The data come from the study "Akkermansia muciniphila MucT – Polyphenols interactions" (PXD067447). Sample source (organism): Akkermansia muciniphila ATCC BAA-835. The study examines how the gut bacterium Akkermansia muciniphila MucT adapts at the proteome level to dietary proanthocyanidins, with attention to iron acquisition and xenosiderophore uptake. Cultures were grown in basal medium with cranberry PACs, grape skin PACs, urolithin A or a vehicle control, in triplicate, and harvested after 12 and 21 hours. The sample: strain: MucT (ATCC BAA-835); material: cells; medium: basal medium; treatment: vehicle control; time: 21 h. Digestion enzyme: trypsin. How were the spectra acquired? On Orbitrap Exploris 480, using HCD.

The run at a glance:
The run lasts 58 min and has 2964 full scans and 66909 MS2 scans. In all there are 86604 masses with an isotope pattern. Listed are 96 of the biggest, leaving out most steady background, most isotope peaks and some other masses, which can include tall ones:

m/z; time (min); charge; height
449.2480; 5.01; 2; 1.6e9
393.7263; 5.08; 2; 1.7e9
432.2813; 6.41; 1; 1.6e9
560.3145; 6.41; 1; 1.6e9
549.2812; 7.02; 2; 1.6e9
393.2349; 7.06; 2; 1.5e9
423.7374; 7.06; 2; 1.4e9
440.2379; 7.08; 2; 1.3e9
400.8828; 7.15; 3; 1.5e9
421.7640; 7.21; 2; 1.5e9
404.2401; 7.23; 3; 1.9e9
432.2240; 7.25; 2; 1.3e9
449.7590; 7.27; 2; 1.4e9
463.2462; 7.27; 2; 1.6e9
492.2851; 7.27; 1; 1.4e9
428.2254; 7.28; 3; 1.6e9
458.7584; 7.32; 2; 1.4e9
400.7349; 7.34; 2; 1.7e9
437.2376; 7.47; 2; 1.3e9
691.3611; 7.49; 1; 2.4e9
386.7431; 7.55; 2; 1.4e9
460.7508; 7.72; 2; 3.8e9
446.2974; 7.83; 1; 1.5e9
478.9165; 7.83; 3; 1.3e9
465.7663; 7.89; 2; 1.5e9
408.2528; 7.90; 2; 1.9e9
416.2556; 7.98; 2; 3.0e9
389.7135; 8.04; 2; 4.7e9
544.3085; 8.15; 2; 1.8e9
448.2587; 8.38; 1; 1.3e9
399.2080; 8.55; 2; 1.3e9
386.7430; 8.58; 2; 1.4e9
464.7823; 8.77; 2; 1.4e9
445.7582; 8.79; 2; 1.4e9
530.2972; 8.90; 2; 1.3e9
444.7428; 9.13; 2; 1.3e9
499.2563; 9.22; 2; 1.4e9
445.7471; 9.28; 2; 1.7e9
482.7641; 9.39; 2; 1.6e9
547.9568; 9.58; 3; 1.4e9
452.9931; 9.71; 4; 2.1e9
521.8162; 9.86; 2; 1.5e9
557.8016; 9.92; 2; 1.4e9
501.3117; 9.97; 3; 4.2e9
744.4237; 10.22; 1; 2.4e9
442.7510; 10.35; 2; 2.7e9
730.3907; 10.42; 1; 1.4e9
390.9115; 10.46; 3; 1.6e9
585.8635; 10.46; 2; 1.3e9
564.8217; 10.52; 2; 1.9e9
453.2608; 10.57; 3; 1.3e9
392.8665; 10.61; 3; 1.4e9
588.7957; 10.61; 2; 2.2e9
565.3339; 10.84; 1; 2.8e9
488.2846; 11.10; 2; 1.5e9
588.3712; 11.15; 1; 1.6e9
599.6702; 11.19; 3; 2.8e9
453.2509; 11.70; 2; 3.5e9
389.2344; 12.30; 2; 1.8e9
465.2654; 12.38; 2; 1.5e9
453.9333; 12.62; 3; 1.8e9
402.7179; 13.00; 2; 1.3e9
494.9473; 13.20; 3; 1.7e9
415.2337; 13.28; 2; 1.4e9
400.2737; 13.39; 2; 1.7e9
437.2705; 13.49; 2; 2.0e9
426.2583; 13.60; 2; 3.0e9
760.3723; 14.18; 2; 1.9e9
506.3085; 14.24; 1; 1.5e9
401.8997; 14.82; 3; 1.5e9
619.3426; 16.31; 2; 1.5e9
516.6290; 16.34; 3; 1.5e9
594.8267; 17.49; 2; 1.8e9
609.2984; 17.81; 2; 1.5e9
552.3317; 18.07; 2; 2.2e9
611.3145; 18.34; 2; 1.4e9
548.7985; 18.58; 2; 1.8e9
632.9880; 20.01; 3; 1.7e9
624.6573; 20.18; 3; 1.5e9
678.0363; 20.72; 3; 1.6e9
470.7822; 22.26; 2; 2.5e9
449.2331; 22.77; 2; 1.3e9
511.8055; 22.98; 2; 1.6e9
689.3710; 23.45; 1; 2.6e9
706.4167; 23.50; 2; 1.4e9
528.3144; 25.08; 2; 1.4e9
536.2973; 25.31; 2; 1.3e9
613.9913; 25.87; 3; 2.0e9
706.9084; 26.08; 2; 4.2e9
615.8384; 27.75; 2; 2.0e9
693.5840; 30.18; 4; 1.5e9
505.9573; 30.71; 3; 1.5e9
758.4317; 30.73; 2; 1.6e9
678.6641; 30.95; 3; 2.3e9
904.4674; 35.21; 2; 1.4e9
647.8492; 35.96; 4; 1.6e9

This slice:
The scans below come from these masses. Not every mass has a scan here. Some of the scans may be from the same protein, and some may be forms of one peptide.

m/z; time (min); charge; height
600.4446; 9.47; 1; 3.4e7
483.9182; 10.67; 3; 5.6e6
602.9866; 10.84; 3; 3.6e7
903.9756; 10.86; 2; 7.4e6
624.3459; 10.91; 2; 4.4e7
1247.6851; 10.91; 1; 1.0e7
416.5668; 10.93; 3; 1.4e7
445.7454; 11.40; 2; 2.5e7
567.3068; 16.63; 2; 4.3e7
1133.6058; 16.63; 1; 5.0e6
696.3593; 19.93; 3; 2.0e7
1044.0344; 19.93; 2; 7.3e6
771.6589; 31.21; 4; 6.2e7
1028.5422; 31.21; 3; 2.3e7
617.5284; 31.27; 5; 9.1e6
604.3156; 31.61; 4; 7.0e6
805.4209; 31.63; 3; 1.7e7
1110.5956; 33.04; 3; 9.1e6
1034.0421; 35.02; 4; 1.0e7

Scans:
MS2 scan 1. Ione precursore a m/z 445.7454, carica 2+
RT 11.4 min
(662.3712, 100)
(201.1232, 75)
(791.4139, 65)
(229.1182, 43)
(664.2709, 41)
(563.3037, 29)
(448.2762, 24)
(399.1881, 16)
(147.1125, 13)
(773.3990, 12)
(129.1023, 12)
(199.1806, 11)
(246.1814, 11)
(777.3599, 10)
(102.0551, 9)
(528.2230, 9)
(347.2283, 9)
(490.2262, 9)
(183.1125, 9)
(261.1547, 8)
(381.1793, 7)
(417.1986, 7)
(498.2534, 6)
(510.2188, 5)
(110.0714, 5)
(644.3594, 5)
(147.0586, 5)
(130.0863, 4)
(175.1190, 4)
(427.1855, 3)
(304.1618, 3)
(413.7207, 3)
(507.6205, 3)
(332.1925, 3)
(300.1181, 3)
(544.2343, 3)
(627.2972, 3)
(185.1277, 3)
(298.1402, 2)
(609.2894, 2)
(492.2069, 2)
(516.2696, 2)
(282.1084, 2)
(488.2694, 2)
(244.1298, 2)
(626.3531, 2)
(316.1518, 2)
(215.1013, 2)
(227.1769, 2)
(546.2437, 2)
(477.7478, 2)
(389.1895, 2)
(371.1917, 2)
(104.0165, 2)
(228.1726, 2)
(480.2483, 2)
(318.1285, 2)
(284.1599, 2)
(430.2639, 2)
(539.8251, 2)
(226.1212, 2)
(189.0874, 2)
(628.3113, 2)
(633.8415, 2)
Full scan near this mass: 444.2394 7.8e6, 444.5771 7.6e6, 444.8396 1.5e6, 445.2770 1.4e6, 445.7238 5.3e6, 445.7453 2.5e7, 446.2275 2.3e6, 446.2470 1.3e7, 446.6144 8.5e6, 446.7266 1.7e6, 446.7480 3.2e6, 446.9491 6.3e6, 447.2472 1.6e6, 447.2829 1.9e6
Assignments: immonium E at 102.06, y1-H2O at 129.10, y1-NH3 at 130.09, y1 at 147.11, a2 at 201.12, internal-VD at 215.10, y2-H2O at 228.17, b2 at 229.12, y2 at 246.18, internal-VDT-H2O at 298.14, internal-DTT-H2O at 300.12, internal-VDT at 316.15, internal-DTT at 318.13, y3 at 347.23, internal-VDTT at 417.20, y4-H2O at 430.26, y4 at 448.28, y5 at 563.30, b6-H2O at 627.30, y6-H2O at 644.36, y6 at 662.37, y7-H2O at 773.40, y7 at 791.41
Candidate: VEVDTTVK - very strong
Protein: Glycoside hydrolase family 2 sugar binding (Amuc_0290, B2UMS6)

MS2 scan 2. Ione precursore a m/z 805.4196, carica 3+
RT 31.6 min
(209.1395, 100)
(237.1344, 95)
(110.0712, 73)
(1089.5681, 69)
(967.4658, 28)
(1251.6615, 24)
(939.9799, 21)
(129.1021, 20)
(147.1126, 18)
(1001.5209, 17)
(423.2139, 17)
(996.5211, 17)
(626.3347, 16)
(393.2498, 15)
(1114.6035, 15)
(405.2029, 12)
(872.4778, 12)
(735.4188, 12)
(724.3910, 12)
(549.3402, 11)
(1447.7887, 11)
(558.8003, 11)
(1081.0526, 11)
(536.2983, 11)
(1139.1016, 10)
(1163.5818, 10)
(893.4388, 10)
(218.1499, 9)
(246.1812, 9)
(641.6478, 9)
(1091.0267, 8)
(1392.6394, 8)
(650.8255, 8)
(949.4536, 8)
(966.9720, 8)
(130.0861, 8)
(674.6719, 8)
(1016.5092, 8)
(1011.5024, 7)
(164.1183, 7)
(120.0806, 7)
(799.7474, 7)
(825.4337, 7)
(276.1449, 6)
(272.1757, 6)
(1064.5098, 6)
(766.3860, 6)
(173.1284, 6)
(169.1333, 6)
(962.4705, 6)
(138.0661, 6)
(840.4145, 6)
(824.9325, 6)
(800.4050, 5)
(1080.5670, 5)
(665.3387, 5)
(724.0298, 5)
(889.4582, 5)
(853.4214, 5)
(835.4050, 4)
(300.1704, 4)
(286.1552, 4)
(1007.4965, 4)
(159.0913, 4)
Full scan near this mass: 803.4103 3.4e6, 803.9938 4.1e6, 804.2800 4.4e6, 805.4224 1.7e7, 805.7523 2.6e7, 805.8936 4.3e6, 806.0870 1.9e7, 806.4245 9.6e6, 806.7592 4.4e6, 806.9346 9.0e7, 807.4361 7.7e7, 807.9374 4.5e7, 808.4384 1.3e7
Assignments: immonium H at 110.07, immonium F at 120.08, y1-H2O at 129.10, y1-NH3 at 130.09, y1 at 147.11, immonium W at 159.09, a2 at 209.14, b2 at 237.13, y2 at 246.18, internal-WL-CO at 272.18, internal-VW at 286.16, internal-WL at 300.17, y3 at 393.25, b3-H2O at 405.20, b3 at 423.21, b4 at 536.30, y5 at 549.34, y10++ at 626.33, b11++ at 650.83, y12++ at 724.39, y6 at 735.42, b6 at 766.39, precursor-NH3+++ at 799.75, y14++ at 824.93, y14++ iso1 at 825.43, b7-H2O at 835.41, b14++ at 840.41, b7 at 853.42, y7 at 872.48, y15++ at 889.46, y16++ at 939.98, b8-H2O at 949.45, b8 at 967.47, y17++ at 996.52, y8 at 1001.52, b17++ at 1011.50, b9 at 1064.51, y18-NH3++ at 1081.05, y18++ at 1089.57, y9 at 1114.60, y19++ at 1139.10, b10 at 1163.58, y10 at 1251.66, y12 at 1447.79
Candidate: HVWLTESNPVHIEHWGVFVK - very strong
Protein: Glycoside hydrolase family 2 sugar binding (Amuc_0290, B2UMS6)

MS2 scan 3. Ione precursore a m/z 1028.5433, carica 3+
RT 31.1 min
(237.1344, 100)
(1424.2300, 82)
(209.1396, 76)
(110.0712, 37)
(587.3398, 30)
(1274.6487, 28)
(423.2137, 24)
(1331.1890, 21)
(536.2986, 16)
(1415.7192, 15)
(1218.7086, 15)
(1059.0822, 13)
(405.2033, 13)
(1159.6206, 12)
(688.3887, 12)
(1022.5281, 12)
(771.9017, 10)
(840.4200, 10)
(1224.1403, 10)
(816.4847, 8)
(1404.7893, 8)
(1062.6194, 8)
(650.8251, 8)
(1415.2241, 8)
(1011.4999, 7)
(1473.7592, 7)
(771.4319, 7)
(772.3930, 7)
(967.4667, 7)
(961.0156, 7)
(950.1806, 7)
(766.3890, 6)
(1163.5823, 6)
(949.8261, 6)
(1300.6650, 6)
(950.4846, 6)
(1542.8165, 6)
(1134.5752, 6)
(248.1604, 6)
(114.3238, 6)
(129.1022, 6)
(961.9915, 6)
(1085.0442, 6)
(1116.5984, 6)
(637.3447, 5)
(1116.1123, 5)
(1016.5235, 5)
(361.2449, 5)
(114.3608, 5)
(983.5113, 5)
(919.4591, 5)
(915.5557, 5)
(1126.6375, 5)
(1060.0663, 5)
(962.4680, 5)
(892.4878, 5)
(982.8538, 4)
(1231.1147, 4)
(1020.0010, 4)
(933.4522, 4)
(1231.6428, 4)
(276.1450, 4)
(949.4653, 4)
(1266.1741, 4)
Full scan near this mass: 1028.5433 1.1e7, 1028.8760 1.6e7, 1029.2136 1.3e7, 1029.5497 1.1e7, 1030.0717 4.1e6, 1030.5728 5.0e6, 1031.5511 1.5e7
Compared with scan 2, the neutral mass is about 669.37 Da heavier. Shared peaks include that scan's b3, b4, b6, b8, b10, b11++, b14++ and b17++. Moved by the same mass: scan 2's y1 to 816.48 (y7 here), y2 to 915.56 (y8 here), y3 to 1062.62 (y9 here), y5 to 1218.71 (y11 here), y6 to 1404.79 (y12 here).
Assignments: immonium H at 110.07, y1-H2O at 129.10, a2 at 209.14, b2 at 237.13, y2 at 248.16, y3 at 361.24, b3-H2O at 405.20, b3 at 423.21, b4 at 536.30, y5 at 587.34, b5 at 637.34, b11++ at 650.83, y6 at 688.39, b6 at 766.39, y13++ at 771.43, y7 at 816.48, b14++ at 840.42, y15++ at 892.49, y8 at 915.56, b15++ at 933.45, b8-H2O at 949.47, y16++ at 961.02, b8 at 967.47, y25+++ at 982.85, b17++ at 1011.50, precursor-H2O+++ at 1022.53, y18++ at 1059.08, y9 at 1062.62, b18++ at 1085.04, y19++ at 1116.11, b19++ at 1134.58, y20++ at 1159.62, b10 at 1163.58, y11 at 1218.71, y21++ at 1224.14, y22++ at 1274.65, y23++ at 1331.19, y12 at 1404.79, y24-H2O++ at 1415.22, y24-NH3++ at 1415.72, y24++ at 1424.23
Candidate: HVWLTESNPVHIEHWGVFVKTPEITK - very strong
Protein: Glycoside hydrolase family 2 sugar binding (Amuc_0290, B2UMS6)

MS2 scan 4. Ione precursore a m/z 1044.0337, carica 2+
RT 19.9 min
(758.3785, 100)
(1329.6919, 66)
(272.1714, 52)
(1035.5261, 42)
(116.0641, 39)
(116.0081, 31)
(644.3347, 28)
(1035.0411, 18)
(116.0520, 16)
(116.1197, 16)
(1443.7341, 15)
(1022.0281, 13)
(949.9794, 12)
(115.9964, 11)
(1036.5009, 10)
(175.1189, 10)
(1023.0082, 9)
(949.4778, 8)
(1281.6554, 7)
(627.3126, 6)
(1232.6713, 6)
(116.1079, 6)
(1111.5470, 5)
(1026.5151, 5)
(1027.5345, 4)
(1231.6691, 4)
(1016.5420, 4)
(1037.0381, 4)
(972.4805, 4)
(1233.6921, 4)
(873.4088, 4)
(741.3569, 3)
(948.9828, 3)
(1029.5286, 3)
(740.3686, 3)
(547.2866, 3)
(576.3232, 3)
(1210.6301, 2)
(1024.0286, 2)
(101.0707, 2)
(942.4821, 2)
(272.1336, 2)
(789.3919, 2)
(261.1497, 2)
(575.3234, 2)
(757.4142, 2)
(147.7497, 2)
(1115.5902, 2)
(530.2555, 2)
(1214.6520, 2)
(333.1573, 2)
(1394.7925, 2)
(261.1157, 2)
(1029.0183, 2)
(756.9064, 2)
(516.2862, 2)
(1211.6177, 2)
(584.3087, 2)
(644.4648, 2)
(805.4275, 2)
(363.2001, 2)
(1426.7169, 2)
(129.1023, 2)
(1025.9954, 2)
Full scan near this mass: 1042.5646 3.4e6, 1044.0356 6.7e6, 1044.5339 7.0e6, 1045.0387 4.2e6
Assignments: immonium Q at 101.07, y1 at 175.12, b3 at 333.16, y3 at 363.20, y5-NH3 at 530.26, y5 at 547.29, y6-NH3 at 627.31, y6 at 644.33, y7-H2O at 740.37, y7-NH3 at 741.36, y14++ at 756.91, y14++ iso1 at 757.41, y7 at 758.38, b7 at 789.39, y15-NH3++ at 805.43, y8 at 873.41, b9-NH3 at 942.48, y9 at 972.48, precursor-H2O++ at 1035.04, precursor-NH3++ at 1035.53, y10-NH3 at 1111.55, b10 at 1115.59, y11-NH3 at 1210.63, b11 at 1214.65, y12-NH3 at 1281.66, b12 at 1329.69, b13-NH3 at 1426.72, b13 at 1443.73
Candidate: FGQQNTIAVRVDNPPSTSR - very strong
Protein: Glycoside hydrolase family 2 sugar binding (Amuc_0290, B2UMS6)

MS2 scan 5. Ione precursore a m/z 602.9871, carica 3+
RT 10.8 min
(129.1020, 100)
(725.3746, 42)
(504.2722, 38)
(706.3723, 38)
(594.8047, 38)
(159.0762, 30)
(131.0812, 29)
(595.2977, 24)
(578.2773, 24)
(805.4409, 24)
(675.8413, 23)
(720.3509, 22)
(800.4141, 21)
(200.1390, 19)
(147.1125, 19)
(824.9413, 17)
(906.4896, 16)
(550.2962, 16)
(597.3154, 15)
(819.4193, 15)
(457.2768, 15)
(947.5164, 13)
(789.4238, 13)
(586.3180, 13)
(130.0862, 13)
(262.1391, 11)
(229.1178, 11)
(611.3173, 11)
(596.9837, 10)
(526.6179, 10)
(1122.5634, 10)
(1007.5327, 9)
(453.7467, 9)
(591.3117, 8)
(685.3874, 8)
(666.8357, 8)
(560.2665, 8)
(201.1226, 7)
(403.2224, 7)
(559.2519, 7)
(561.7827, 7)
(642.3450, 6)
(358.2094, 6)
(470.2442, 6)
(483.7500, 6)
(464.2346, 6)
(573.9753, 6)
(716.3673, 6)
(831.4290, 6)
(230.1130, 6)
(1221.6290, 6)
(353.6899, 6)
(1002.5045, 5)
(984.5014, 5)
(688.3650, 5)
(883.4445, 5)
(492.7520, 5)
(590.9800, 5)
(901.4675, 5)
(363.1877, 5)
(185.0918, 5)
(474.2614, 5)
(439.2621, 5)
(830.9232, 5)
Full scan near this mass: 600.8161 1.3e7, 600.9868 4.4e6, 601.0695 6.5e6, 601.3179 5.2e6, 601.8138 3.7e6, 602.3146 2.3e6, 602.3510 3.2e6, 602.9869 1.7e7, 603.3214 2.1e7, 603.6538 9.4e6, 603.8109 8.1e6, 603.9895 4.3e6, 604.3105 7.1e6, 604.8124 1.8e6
Assignments: y1-H2O at 129.10, y1-NH3 at 130.09, a2 at 131.08, y1 at 147.11, b2 at 159.08, internal-AK at 200.14, internal-TV at 201.12, internal-VE at 229.12, b3 at 230.11, y2 at 262.14, y6++ at 353.69, b4 at 358.21, y3 at 363.19, y7++ at 403.22, b5-H2O at 439.26, y8++ at 453.75, b5 at 457.28, y4 at 464.23, b10-H2O++ at 492.75, y9++ at 504.27, y14+++ at 526.62, y15+++ at 550.30, y5-H2O at 560.27, y10++ at 561.78, y16+++ at 573.98, y5 at 578.28, b6 at 586.32, precursor-H2O+++ at 596.98, precursor-NH3+++ at 597.32, y11++ at 611.32, y12-H2O++ at 666.84, y12++ at 675.84, b7 at 685.39, y6-H2O at 688.37, y6 at 706.37, y13-H2O++ at 716.37, y13++ at 725.37, y14++ at 789.42, b8 at 800.41, y7 at 805.44, y15++ at 824.94, b16++ at 830.92, b16++ iso1 at 831.43, b9-H2O at 883.44, b9 at 901.47, y8 at 906.49, b10-H2O at 984.50, b10 at 1002.50, y9 at 1007.53, y10 at 1122.56, y11 at 1221.63
Candidate: SAAKVEVDTTVKNTTDK - very strong
Protein: Glycoside hydrolase family 2 sugar binding (Amuc_0290, B2UMS6)

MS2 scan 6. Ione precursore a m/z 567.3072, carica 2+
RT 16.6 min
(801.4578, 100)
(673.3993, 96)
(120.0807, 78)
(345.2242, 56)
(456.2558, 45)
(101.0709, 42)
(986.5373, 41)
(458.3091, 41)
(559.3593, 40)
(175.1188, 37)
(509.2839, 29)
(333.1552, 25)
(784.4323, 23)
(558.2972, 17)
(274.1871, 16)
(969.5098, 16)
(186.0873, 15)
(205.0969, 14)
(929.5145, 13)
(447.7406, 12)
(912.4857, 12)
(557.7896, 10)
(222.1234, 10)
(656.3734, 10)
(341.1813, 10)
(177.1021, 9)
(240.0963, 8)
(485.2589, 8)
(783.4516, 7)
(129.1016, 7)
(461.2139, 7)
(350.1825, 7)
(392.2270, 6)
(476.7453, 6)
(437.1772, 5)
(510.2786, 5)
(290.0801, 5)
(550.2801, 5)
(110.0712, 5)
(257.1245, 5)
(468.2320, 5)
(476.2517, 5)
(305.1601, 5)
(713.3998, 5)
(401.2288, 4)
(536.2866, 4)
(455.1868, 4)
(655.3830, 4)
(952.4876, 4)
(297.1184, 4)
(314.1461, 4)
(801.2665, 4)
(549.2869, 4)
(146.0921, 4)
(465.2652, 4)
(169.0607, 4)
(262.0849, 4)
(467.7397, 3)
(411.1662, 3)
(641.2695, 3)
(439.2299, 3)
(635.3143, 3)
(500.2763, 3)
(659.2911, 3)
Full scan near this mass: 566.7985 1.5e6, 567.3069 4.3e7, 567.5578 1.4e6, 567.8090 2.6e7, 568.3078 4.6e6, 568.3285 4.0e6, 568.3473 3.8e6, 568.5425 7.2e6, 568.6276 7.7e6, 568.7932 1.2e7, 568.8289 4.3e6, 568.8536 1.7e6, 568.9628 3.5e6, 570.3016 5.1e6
Assignments: immonium Q at 101.07, immonium F at 120.08, y1 at 175.12, a2 at 177.10, internal-GQ at 186.09, b2 at 205.10, internal-QQ at 257.12, y2 at 274.19, a3 at 305.16, internal-GQQ at 314.15, b3 at 333.16, y3 at 345.22, y7-H2O++ at 392.23, y7++ at 401.23, y8-H2O++ at 456.26, y4 at 458.31, b4 at 461.21, y8++ at 465.27, y9-NH3++ at 485.26, precursor-H2O++ at 558.30, y5 at 559.36, y6-H2O at 655.38, y6-NH3 at 656.37, y6 at 673.40, y7-H2O at 783.45, y7-NH3 at 784.43, y7 at 801.46, y8-NH3 at 912.49, y8 at 929.51, y9-NH3 at 969.51, y9 at 986.54
Candidate: FGQQNTIAVR - very strong
Protein: Glycoside hydrolase family 2 sugar binding (Amuc_0290, B2UMS6)

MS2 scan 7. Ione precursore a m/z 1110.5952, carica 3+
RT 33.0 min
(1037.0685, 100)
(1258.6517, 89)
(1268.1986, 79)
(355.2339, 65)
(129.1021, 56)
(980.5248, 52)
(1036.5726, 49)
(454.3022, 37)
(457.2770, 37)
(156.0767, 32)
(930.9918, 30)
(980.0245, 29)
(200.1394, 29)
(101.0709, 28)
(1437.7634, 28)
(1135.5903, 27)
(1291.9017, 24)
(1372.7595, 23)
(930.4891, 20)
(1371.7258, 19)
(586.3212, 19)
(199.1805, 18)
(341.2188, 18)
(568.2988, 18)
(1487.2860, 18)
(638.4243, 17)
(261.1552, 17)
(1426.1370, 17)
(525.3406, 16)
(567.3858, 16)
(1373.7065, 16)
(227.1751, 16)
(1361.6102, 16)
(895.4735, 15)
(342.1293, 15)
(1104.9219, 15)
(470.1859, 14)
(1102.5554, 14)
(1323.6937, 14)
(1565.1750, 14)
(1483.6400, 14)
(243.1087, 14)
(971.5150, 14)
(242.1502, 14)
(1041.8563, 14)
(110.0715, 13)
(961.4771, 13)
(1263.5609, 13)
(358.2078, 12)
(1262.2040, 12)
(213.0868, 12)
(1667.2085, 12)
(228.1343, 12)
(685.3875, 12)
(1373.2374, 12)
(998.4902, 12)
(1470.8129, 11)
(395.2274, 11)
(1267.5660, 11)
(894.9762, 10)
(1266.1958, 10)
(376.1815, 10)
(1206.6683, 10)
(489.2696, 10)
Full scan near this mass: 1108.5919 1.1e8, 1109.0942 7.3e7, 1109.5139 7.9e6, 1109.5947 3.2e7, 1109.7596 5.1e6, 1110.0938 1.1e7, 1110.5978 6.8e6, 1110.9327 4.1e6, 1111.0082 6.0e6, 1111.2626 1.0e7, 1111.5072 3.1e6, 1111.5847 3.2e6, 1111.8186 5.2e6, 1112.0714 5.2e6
Relative to scan 5, the neutral mass is about 1522.82 Da heavier. The peaks in common include that scan's b4, b5, b6 and b7.
Assignments: y1-H2O at 129.10, y3 at 261.16, b4 at 358.21, y4 at 376.18, b5 at 457.28, y5 at 489.27, b6-H2O at 568.30, b6 at 586.32, b7 at 685.39, b17++ at 894.98, b17++ iso1 at 895.47, b18++ at 930.49, b18++ iso1 at 930.99, y9 at 961.48, b19-NH3++ at 971.52, b19++ at 980.02, b19++ iso1 at 980.52, b20++ at 1036.57, b20++ iso1 at 1037.07, precursor-NH3+++ at 1104.92, y23-NH3++ at 1206.67, y12 at 1258.65, y13 at 1371.73, y14 at 1470.81
Candidate: SAAKVEVDTTVKNTTDKAVIPTVTEEILDGGK - strong
Protein: Glycoside hydrolase family 2 sugar binding (Amuc_0290, B2UMS6)

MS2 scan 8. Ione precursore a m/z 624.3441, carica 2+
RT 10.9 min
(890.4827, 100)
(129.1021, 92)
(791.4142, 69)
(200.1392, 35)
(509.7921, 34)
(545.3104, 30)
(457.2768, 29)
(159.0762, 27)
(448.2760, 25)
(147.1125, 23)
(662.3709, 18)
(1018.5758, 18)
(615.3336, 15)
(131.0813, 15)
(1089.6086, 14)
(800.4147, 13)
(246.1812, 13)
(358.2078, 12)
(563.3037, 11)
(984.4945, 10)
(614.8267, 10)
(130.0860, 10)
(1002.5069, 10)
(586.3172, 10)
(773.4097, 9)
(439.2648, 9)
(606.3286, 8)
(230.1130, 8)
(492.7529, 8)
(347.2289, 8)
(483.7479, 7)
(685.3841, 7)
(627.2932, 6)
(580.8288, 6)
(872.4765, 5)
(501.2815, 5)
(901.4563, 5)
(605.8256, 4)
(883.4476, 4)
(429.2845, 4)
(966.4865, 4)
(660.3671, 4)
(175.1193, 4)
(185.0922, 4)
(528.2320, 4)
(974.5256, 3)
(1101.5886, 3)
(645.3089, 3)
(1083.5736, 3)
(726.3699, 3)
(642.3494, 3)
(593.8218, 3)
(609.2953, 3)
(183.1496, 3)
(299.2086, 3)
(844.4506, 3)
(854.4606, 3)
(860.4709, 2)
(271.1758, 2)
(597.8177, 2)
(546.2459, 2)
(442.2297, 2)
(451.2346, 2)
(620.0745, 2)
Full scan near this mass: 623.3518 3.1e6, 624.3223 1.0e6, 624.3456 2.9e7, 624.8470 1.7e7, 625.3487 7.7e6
Relative to scan 1, this peptide measures about 357.20 Da heavier. Shared peaks include that scan's y1, y2, y3, y4, y5, y6 and y7. Shifted by that mass: that scan's b2 to 586.32 (b6 here).
Assignments: y1-H2O at 129.10, y1-NH3 at 130.09, a2 at 131.08, y1 at 147.11, b2 at 159.08, internal-AK at 200.14, b3 at 230.11, y2 at 246.18, internal-AAK at 271.18, internal-AKV at 299.21, y3 at 347.23, b4 at 358.21, a5 at 429.28, b5-H2O at 439.26, b9-H2O++ at 442.23, y4 at 448.28, b9++ at 451.23, b5 at 457.28, b10-H2O++ at 492.75, y9-NH3++ at 501.28, y9++ at 509.79, y10++ at 545.31, y5 at 563.30, y11++ at 580.83, b6 at 586.32, precursor-H2O++ at 615.33, y6 at 662.37, b7 at 685.38, y7-H2O at 773.41, y7 at 791.41, b8 at 800.41, y8-H2O at 872.48, b9-H2O at 883.45, y8 at 890.48, b9 at 901.46, b10-H2O at 984.49, b10 at 1002.51, y9 at 1018.58, b11-H2O at 1083.57, y10 at 1089.61
Candidate: SAAKVEVDTTVK - very strong
Protein: Glycoside hydrolase family 2 sugar binding (Amuc_0290, B2UMS6)

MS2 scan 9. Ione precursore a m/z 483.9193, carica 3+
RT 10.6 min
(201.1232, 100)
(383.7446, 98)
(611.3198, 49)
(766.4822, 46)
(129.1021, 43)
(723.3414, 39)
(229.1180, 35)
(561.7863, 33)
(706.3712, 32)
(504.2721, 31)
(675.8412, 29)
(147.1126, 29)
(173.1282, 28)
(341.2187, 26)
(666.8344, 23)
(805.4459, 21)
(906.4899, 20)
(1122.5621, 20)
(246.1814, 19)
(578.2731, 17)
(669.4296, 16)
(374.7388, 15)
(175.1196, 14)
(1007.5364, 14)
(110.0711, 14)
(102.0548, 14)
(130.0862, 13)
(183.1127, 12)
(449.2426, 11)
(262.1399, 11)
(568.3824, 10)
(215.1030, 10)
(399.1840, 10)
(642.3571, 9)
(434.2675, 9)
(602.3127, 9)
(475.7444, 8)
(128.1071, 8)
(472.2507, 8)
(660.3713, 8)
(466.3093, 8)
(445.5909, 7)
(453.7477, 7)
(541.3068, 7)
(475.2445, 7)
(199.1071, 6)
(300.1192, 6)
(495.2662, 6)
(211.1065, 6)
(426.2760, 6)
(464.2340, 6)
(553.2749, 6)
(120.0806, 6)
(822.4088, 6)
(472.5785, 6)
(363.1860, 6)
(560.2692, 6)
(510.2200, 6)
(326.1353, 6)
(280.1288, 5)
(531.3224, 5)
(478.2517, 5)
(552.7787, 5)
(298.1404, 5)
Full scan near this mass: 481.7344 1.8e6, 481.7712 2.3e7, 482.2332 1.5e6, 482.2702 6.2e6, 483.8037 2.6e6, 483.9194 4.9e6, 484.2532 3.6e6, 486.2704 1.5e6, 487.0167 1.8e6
Compared with scan 5, this peptide measures about 357.20 Da lighter. Recurring here: that scan's y8, y8++, y9, y9++, y10, y10++, y11++ and y12++. Moved by the same mass: that scan's b6 to 229.12 (b2 here).
Assignments: immonium E at 102.05, y1-H2O at 129.10, y1-NH3 at 130.09, y1 at 147.11, a2 at 201.12, b2-H2O at 211.11, internal-VD at 215.10, b2 at 229.12, y2 at 262.14, y3 at 363.19, y8++ at 453.75, y4 at 464.23, y9-H2O++ at 495.27, y9++ at 504.27, y10-H2O++ at 552.78, y10-NH3++ at 553.27, y5-H2O at 560.27, y10++ at 561.79, y5 at 578.27, y11-H2O++ at 602.31, y11++ at 611.32, y12-H2O++ at 666.83, y12++ at 675.84, y6 at 706.37, y7 at 805.45, y8 at 906.49, y9 at 1007.54, y10 at 1122.56
Candidate: VEVDTTVKNTTDK - very strong
Protein: Glycoside hydrolase family 2 sugar binding (Amuc_0290, B2UMS6)

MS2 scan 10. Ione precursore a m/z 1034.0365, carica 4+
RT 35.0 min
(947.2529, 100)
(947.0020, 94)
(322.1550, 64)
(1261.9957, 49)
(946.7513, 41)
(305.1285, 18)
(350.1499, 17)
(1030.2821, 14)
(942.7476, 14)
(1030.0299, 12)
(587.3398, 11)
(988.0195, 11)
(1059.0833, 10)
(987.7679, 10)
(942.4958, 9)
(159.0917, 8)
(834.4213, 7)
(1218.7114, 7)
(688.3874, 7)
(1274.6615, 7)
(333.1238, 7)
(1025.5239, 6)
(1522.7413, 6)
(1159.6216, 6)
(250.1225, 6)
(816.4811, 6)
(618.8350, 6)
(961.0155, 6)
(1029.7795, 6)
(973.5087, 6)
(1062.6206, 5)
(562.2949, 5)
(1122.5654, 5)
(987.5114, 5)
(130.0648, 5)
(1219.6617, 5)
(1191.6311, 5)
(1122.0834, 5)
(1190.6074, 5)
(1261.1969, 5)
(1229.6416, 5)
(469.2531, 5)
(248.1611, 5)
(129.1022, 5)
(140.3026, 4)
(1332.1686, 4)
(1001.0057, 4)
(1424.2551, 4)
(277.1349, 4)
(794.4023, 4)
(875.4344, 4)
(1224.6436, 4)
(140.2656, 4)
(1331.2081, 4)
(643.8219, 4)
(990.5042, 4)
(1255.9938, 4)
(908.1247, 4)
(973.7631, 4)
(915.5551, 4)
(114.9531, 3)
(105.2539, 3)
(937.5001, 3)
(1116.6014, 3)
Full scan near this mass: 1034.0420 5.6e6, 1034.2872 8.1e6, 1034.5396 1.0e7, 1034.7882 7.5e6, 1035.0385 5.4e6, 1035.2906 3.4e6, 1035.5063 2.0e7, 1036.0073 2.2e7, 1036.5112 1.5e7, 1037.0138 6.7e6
Compared with scan 3, the neutral mass is about 1049.51 Da heavier. Shared peaks include that scan's y9, y11, y16++, y18++, y20++, y22++, y23++ and y24++.
Assignments: y1-H2O at 129.10, immonium W at 159.09, y2 at 248.16, a2 at 322.16, b2 at 350.15, y5 at 587.34, b11++ at 643.82, y6 at 688.39, y7 at 816.48, y8 at 915.56, y33++++ at 946.75, y33++++ iso1 at 947.00, y33++++ iso2 at 947.25, y16++ at 961.02, y34++++ at 987.51, y34++++ iso1 at 987.77, y34++++ iso2 at 988.02, precursor-NH3++++ at 1029.78, precursor-NH3++++ iso1 at 1030.03, precursor-NH3++++ iso2 at 1030.28, y18++ at 1059.08, y9 at 1062.62, y20++ at 1159.62, y30+++ at 1191.63, y11 at 1218.71, y32+++ at 1229.64, y33+++ at 1262.00, y22++ at 1274.66, y23++ at 1331.21, y24++ at 1424.26
Candidate: WYPGGGIYRHVWLTESNPVHIEHWGVFVKTPEITK - strong
Protein: Glycoside hydrolase family 2 sugar binding (Amuc_0290, B2UMS6)

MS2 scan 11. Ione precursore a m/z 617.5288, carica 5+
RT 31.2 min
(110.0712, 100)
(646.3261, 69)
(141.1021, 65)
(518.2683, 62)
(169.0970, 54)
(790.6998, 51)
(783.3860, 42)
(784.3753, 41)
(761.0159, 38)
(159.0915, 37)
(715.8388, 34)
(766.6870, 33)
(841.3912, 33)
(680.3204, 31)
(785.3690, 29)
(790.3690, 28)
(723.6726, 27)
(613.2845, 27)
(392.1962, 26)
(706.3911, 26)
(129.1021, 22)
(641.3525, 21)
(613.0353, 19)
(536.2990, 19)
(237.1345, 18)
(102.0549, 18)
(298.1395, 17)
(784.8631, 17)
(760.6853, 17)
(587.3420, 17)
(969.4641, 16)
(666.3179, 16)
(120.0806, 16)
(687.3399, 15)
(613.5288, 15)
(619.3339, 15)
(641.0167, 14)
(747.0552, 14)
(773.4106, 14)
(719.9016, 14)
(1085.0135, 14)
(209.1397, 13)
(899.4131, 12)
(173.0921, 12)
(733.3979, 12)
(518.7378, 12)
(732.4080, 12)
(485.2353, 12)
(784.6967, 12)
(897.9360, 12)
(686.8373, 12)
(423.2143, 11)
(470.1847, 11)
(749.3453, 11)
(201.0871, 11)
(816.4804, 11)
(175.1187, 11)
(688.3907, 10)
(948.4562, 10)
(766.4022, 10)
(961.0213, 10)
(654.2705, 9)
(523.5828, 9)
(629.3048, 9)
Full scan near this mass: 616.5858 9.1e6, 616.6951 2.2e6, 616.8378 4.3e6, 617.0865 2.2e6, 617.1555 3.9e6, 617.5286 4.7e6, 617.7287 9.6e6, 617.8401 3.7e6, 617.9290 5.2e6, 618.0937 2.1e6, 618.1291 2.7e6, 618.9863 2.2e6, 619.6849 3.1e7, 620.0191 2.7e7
Same neutral mass as scan 3, at another charge and at about the same time. Shared peaks include that scan's b2, b3, b4, y5, y6, y7 and y16++.
Assignments: immonium E at 102.05, immonium H at 110.07, immonium F at 120.08, y1-H2O at 129.10, immonium W at 159.09, a2 at 209.14, b2 at 237.13, b3 at 423.21, b4 at 536.30, y5 at 587.34, b5-H2O at 619.33, y16+++ at 641.02, y16+++ iso1 at 641.35, y6 at 688.39, y18+++ at 706.39, y20+++ at 773.41, y7 at 816.48, y16++ at 961.02
Candidate: HVWLTESNPVHIEHWGVFVKTPEITK - strong
Protein: Glycoside hydrolase family 2 sugar binding (Amuc_0290, B2UMS6)

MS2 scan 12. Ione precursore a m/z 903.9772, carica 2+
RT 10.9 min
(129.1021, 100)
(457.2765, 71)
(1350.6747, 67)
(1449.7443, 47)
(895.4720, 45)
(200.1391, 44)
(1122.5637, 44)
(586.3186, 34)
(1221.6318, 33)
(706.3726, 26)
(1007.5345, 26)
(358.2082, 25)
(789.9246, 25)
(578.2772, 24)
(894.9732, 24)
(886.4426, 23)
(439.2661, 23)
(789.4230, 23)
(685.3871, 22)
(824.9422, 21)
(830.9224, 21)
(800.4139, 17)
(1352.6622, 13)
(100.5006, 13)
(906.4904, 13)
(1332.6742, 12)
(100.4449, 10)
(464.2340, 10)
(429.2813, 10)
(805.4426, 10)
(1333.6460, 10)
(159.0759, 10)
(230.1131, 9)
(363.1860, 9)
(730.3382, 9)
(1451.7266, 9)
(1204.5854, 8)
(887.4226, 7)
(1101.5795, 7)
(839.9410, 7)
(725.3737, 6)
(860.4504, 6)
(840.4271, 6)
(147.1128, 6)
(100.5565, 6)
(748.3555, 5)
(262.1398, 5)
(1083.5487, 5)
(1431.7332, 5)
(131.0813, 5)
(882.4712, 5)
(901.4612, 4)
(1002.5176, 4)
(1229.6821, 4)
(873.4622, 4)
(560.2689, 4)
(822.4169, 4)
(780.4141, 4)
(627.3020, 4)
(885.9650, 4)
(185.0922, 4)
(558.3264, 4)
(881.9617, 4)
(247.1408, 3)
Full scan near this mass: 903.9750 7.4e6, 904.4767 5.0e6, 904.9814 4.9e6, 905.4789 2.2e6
The same neutral mass as scan 5, at another charge and at about the same time. Recurring here: that scan's y7, y8, y9, y10, y11, y13++, y14++ and y15++.
Assignments: y1-H2O at 129.10, a2 at 131.08, y1 at 147.11, b2 at 159.08, internal-AK at 200.14, b3 at 230.11, y2 at 262.14, b4 at 358.21, y3 at 363.19, a5 at 429.28, b5-H2O at 439.27, b5 at 457.28, y4 at 464.23, a6 at 558.33, y5-H2O at 560.27, y5 at 578.28, b6 at 586.32, b7 at 685.39, y6 at 706.37, y13++ at 725.37, y14-H2O++ at 780.41, y14++ at 789.42, y14++ iso1 at 789.92, b8 at 800.41, y7 at 805.44, b16-NH3++ at 822.42, y15++ at 824.94, b16++ at 830.92, a9 at 873.46, precursor-H2O++ at 894.97, precursor-H2O++ iso1 at 895.47, b9 at 901.46, y8 at 906.49, b10 at 1002.52, y9 at 1007.53, b11 at 1101.58, y10 at 1122.56, y11 at 1221.63, b12 at 1229.68, y12-H2O at 1332.67, y12-NH3 at 1333.65, y12 at 1350.67, y13-H2O at 1431.73, y13 at 1449.74
Candidate: SAAKVEVDTTVKNTTDK - very strong
Protein: Glycoside hydrolase family 2 sugar binding (Amuc_0290, B2UMS6)

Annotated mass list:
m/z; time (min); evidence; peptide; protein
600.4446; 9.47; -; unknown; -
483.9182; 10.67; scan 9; VEVDTTVKNTTDK; Glycoside hydrolase family 2 sugar binding (B2UMS6)
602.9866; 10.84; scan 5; SAAKVEVDTTVKNTTDK; Glycoside hydrolase family 2 sugar binding (B2UMS6)
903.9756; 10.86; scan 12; SAAKVEVDTTVKNTTDK; Glycoside hydrolase family 2 sugar binding (B2UMS6)
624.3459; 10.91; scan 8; SAAKVEVDTTVK; Glycoside hydrolase family 2 sugar binding (B2UMS6)
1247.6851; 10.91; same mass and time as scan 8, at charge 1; SAAKVEVDTTVK; Glycoside hydrolase family 2 sugar binding (B2UMS6)
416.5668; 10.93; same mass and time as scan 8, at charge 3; SAAKVEVDTTVK; Glycoside hydrolase family 2 sugar binding (B2UMS6)
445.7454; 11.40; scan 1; VEVDTTVK; Glycoside hydrolase family 2 sugar binding (B2UMS6)
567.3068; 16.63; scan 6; FGQQNTIAVR; Glycoside hydrolase family 2 sugar binding (B2UMS6)
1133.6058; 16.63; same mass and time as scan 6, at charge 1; FGQQNTIAVR; Glycoside hydrolase family 2 sugar binding (B2UMS6)
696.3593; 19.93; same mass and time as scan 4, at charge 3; FGQQNTIAVRVDNPPSTSR; Glycoside hydrolase family 2 sugar binding (B2UMS6)
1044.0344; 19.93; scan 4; FGQQNTIAVRVDNPPSTSR; Glycoside hydrolase family 2 sugar binding (B2UMS6)
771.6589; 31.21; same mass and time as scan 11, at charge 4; HVWLTESNPVHIEHWGVFVKTPEITK; Glycoside hydrolase family 2 sugar binding (B2UMS6)
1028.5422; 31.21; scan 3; HVWLTESNPVHIEHWGVFVKTPEITK; Glycoside hydrolase family 2 sugar binding (B2UMS6)
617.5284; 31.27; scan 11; HVWLTESNPVHIEHWGVFVKTPEITK; Glycoside hydrolase family 2 sugar binding (B2UMS6)
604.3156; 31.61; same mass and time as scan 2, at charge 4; HVWLTESNPVHIEHWGVFVK; Glycoside hydrolase family 2 sugar binding (B2UMS6)
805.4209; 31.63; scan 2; HVWLTESNPVHIEHWGVFVK; Glycoside hydrolase family 2 sugar binding (B2UMS6)
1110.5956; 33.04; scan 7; SAAKVEVDTTVKNTTDKAVIPTVTEEILDGGK; Glycoside hydrolase family 2 sugar binding (B2UMS6)
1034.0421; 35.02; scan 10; WYPGGGIYRHVWLTESNPVHIEHWGVFVKTPEITK; Glycoside hydrolase family 2 sugar binding (B2UMS6)

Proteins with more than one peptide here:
- Scans 1, 2, 3, 4, 5, 6, 7, 8, 9, 10, 11 and 12: 10 peptides of Glycoside hydrolase family 2 sugar binding (Amuc_0290, B2UMS6). These scans cover residues 300-385 of its 986 residues.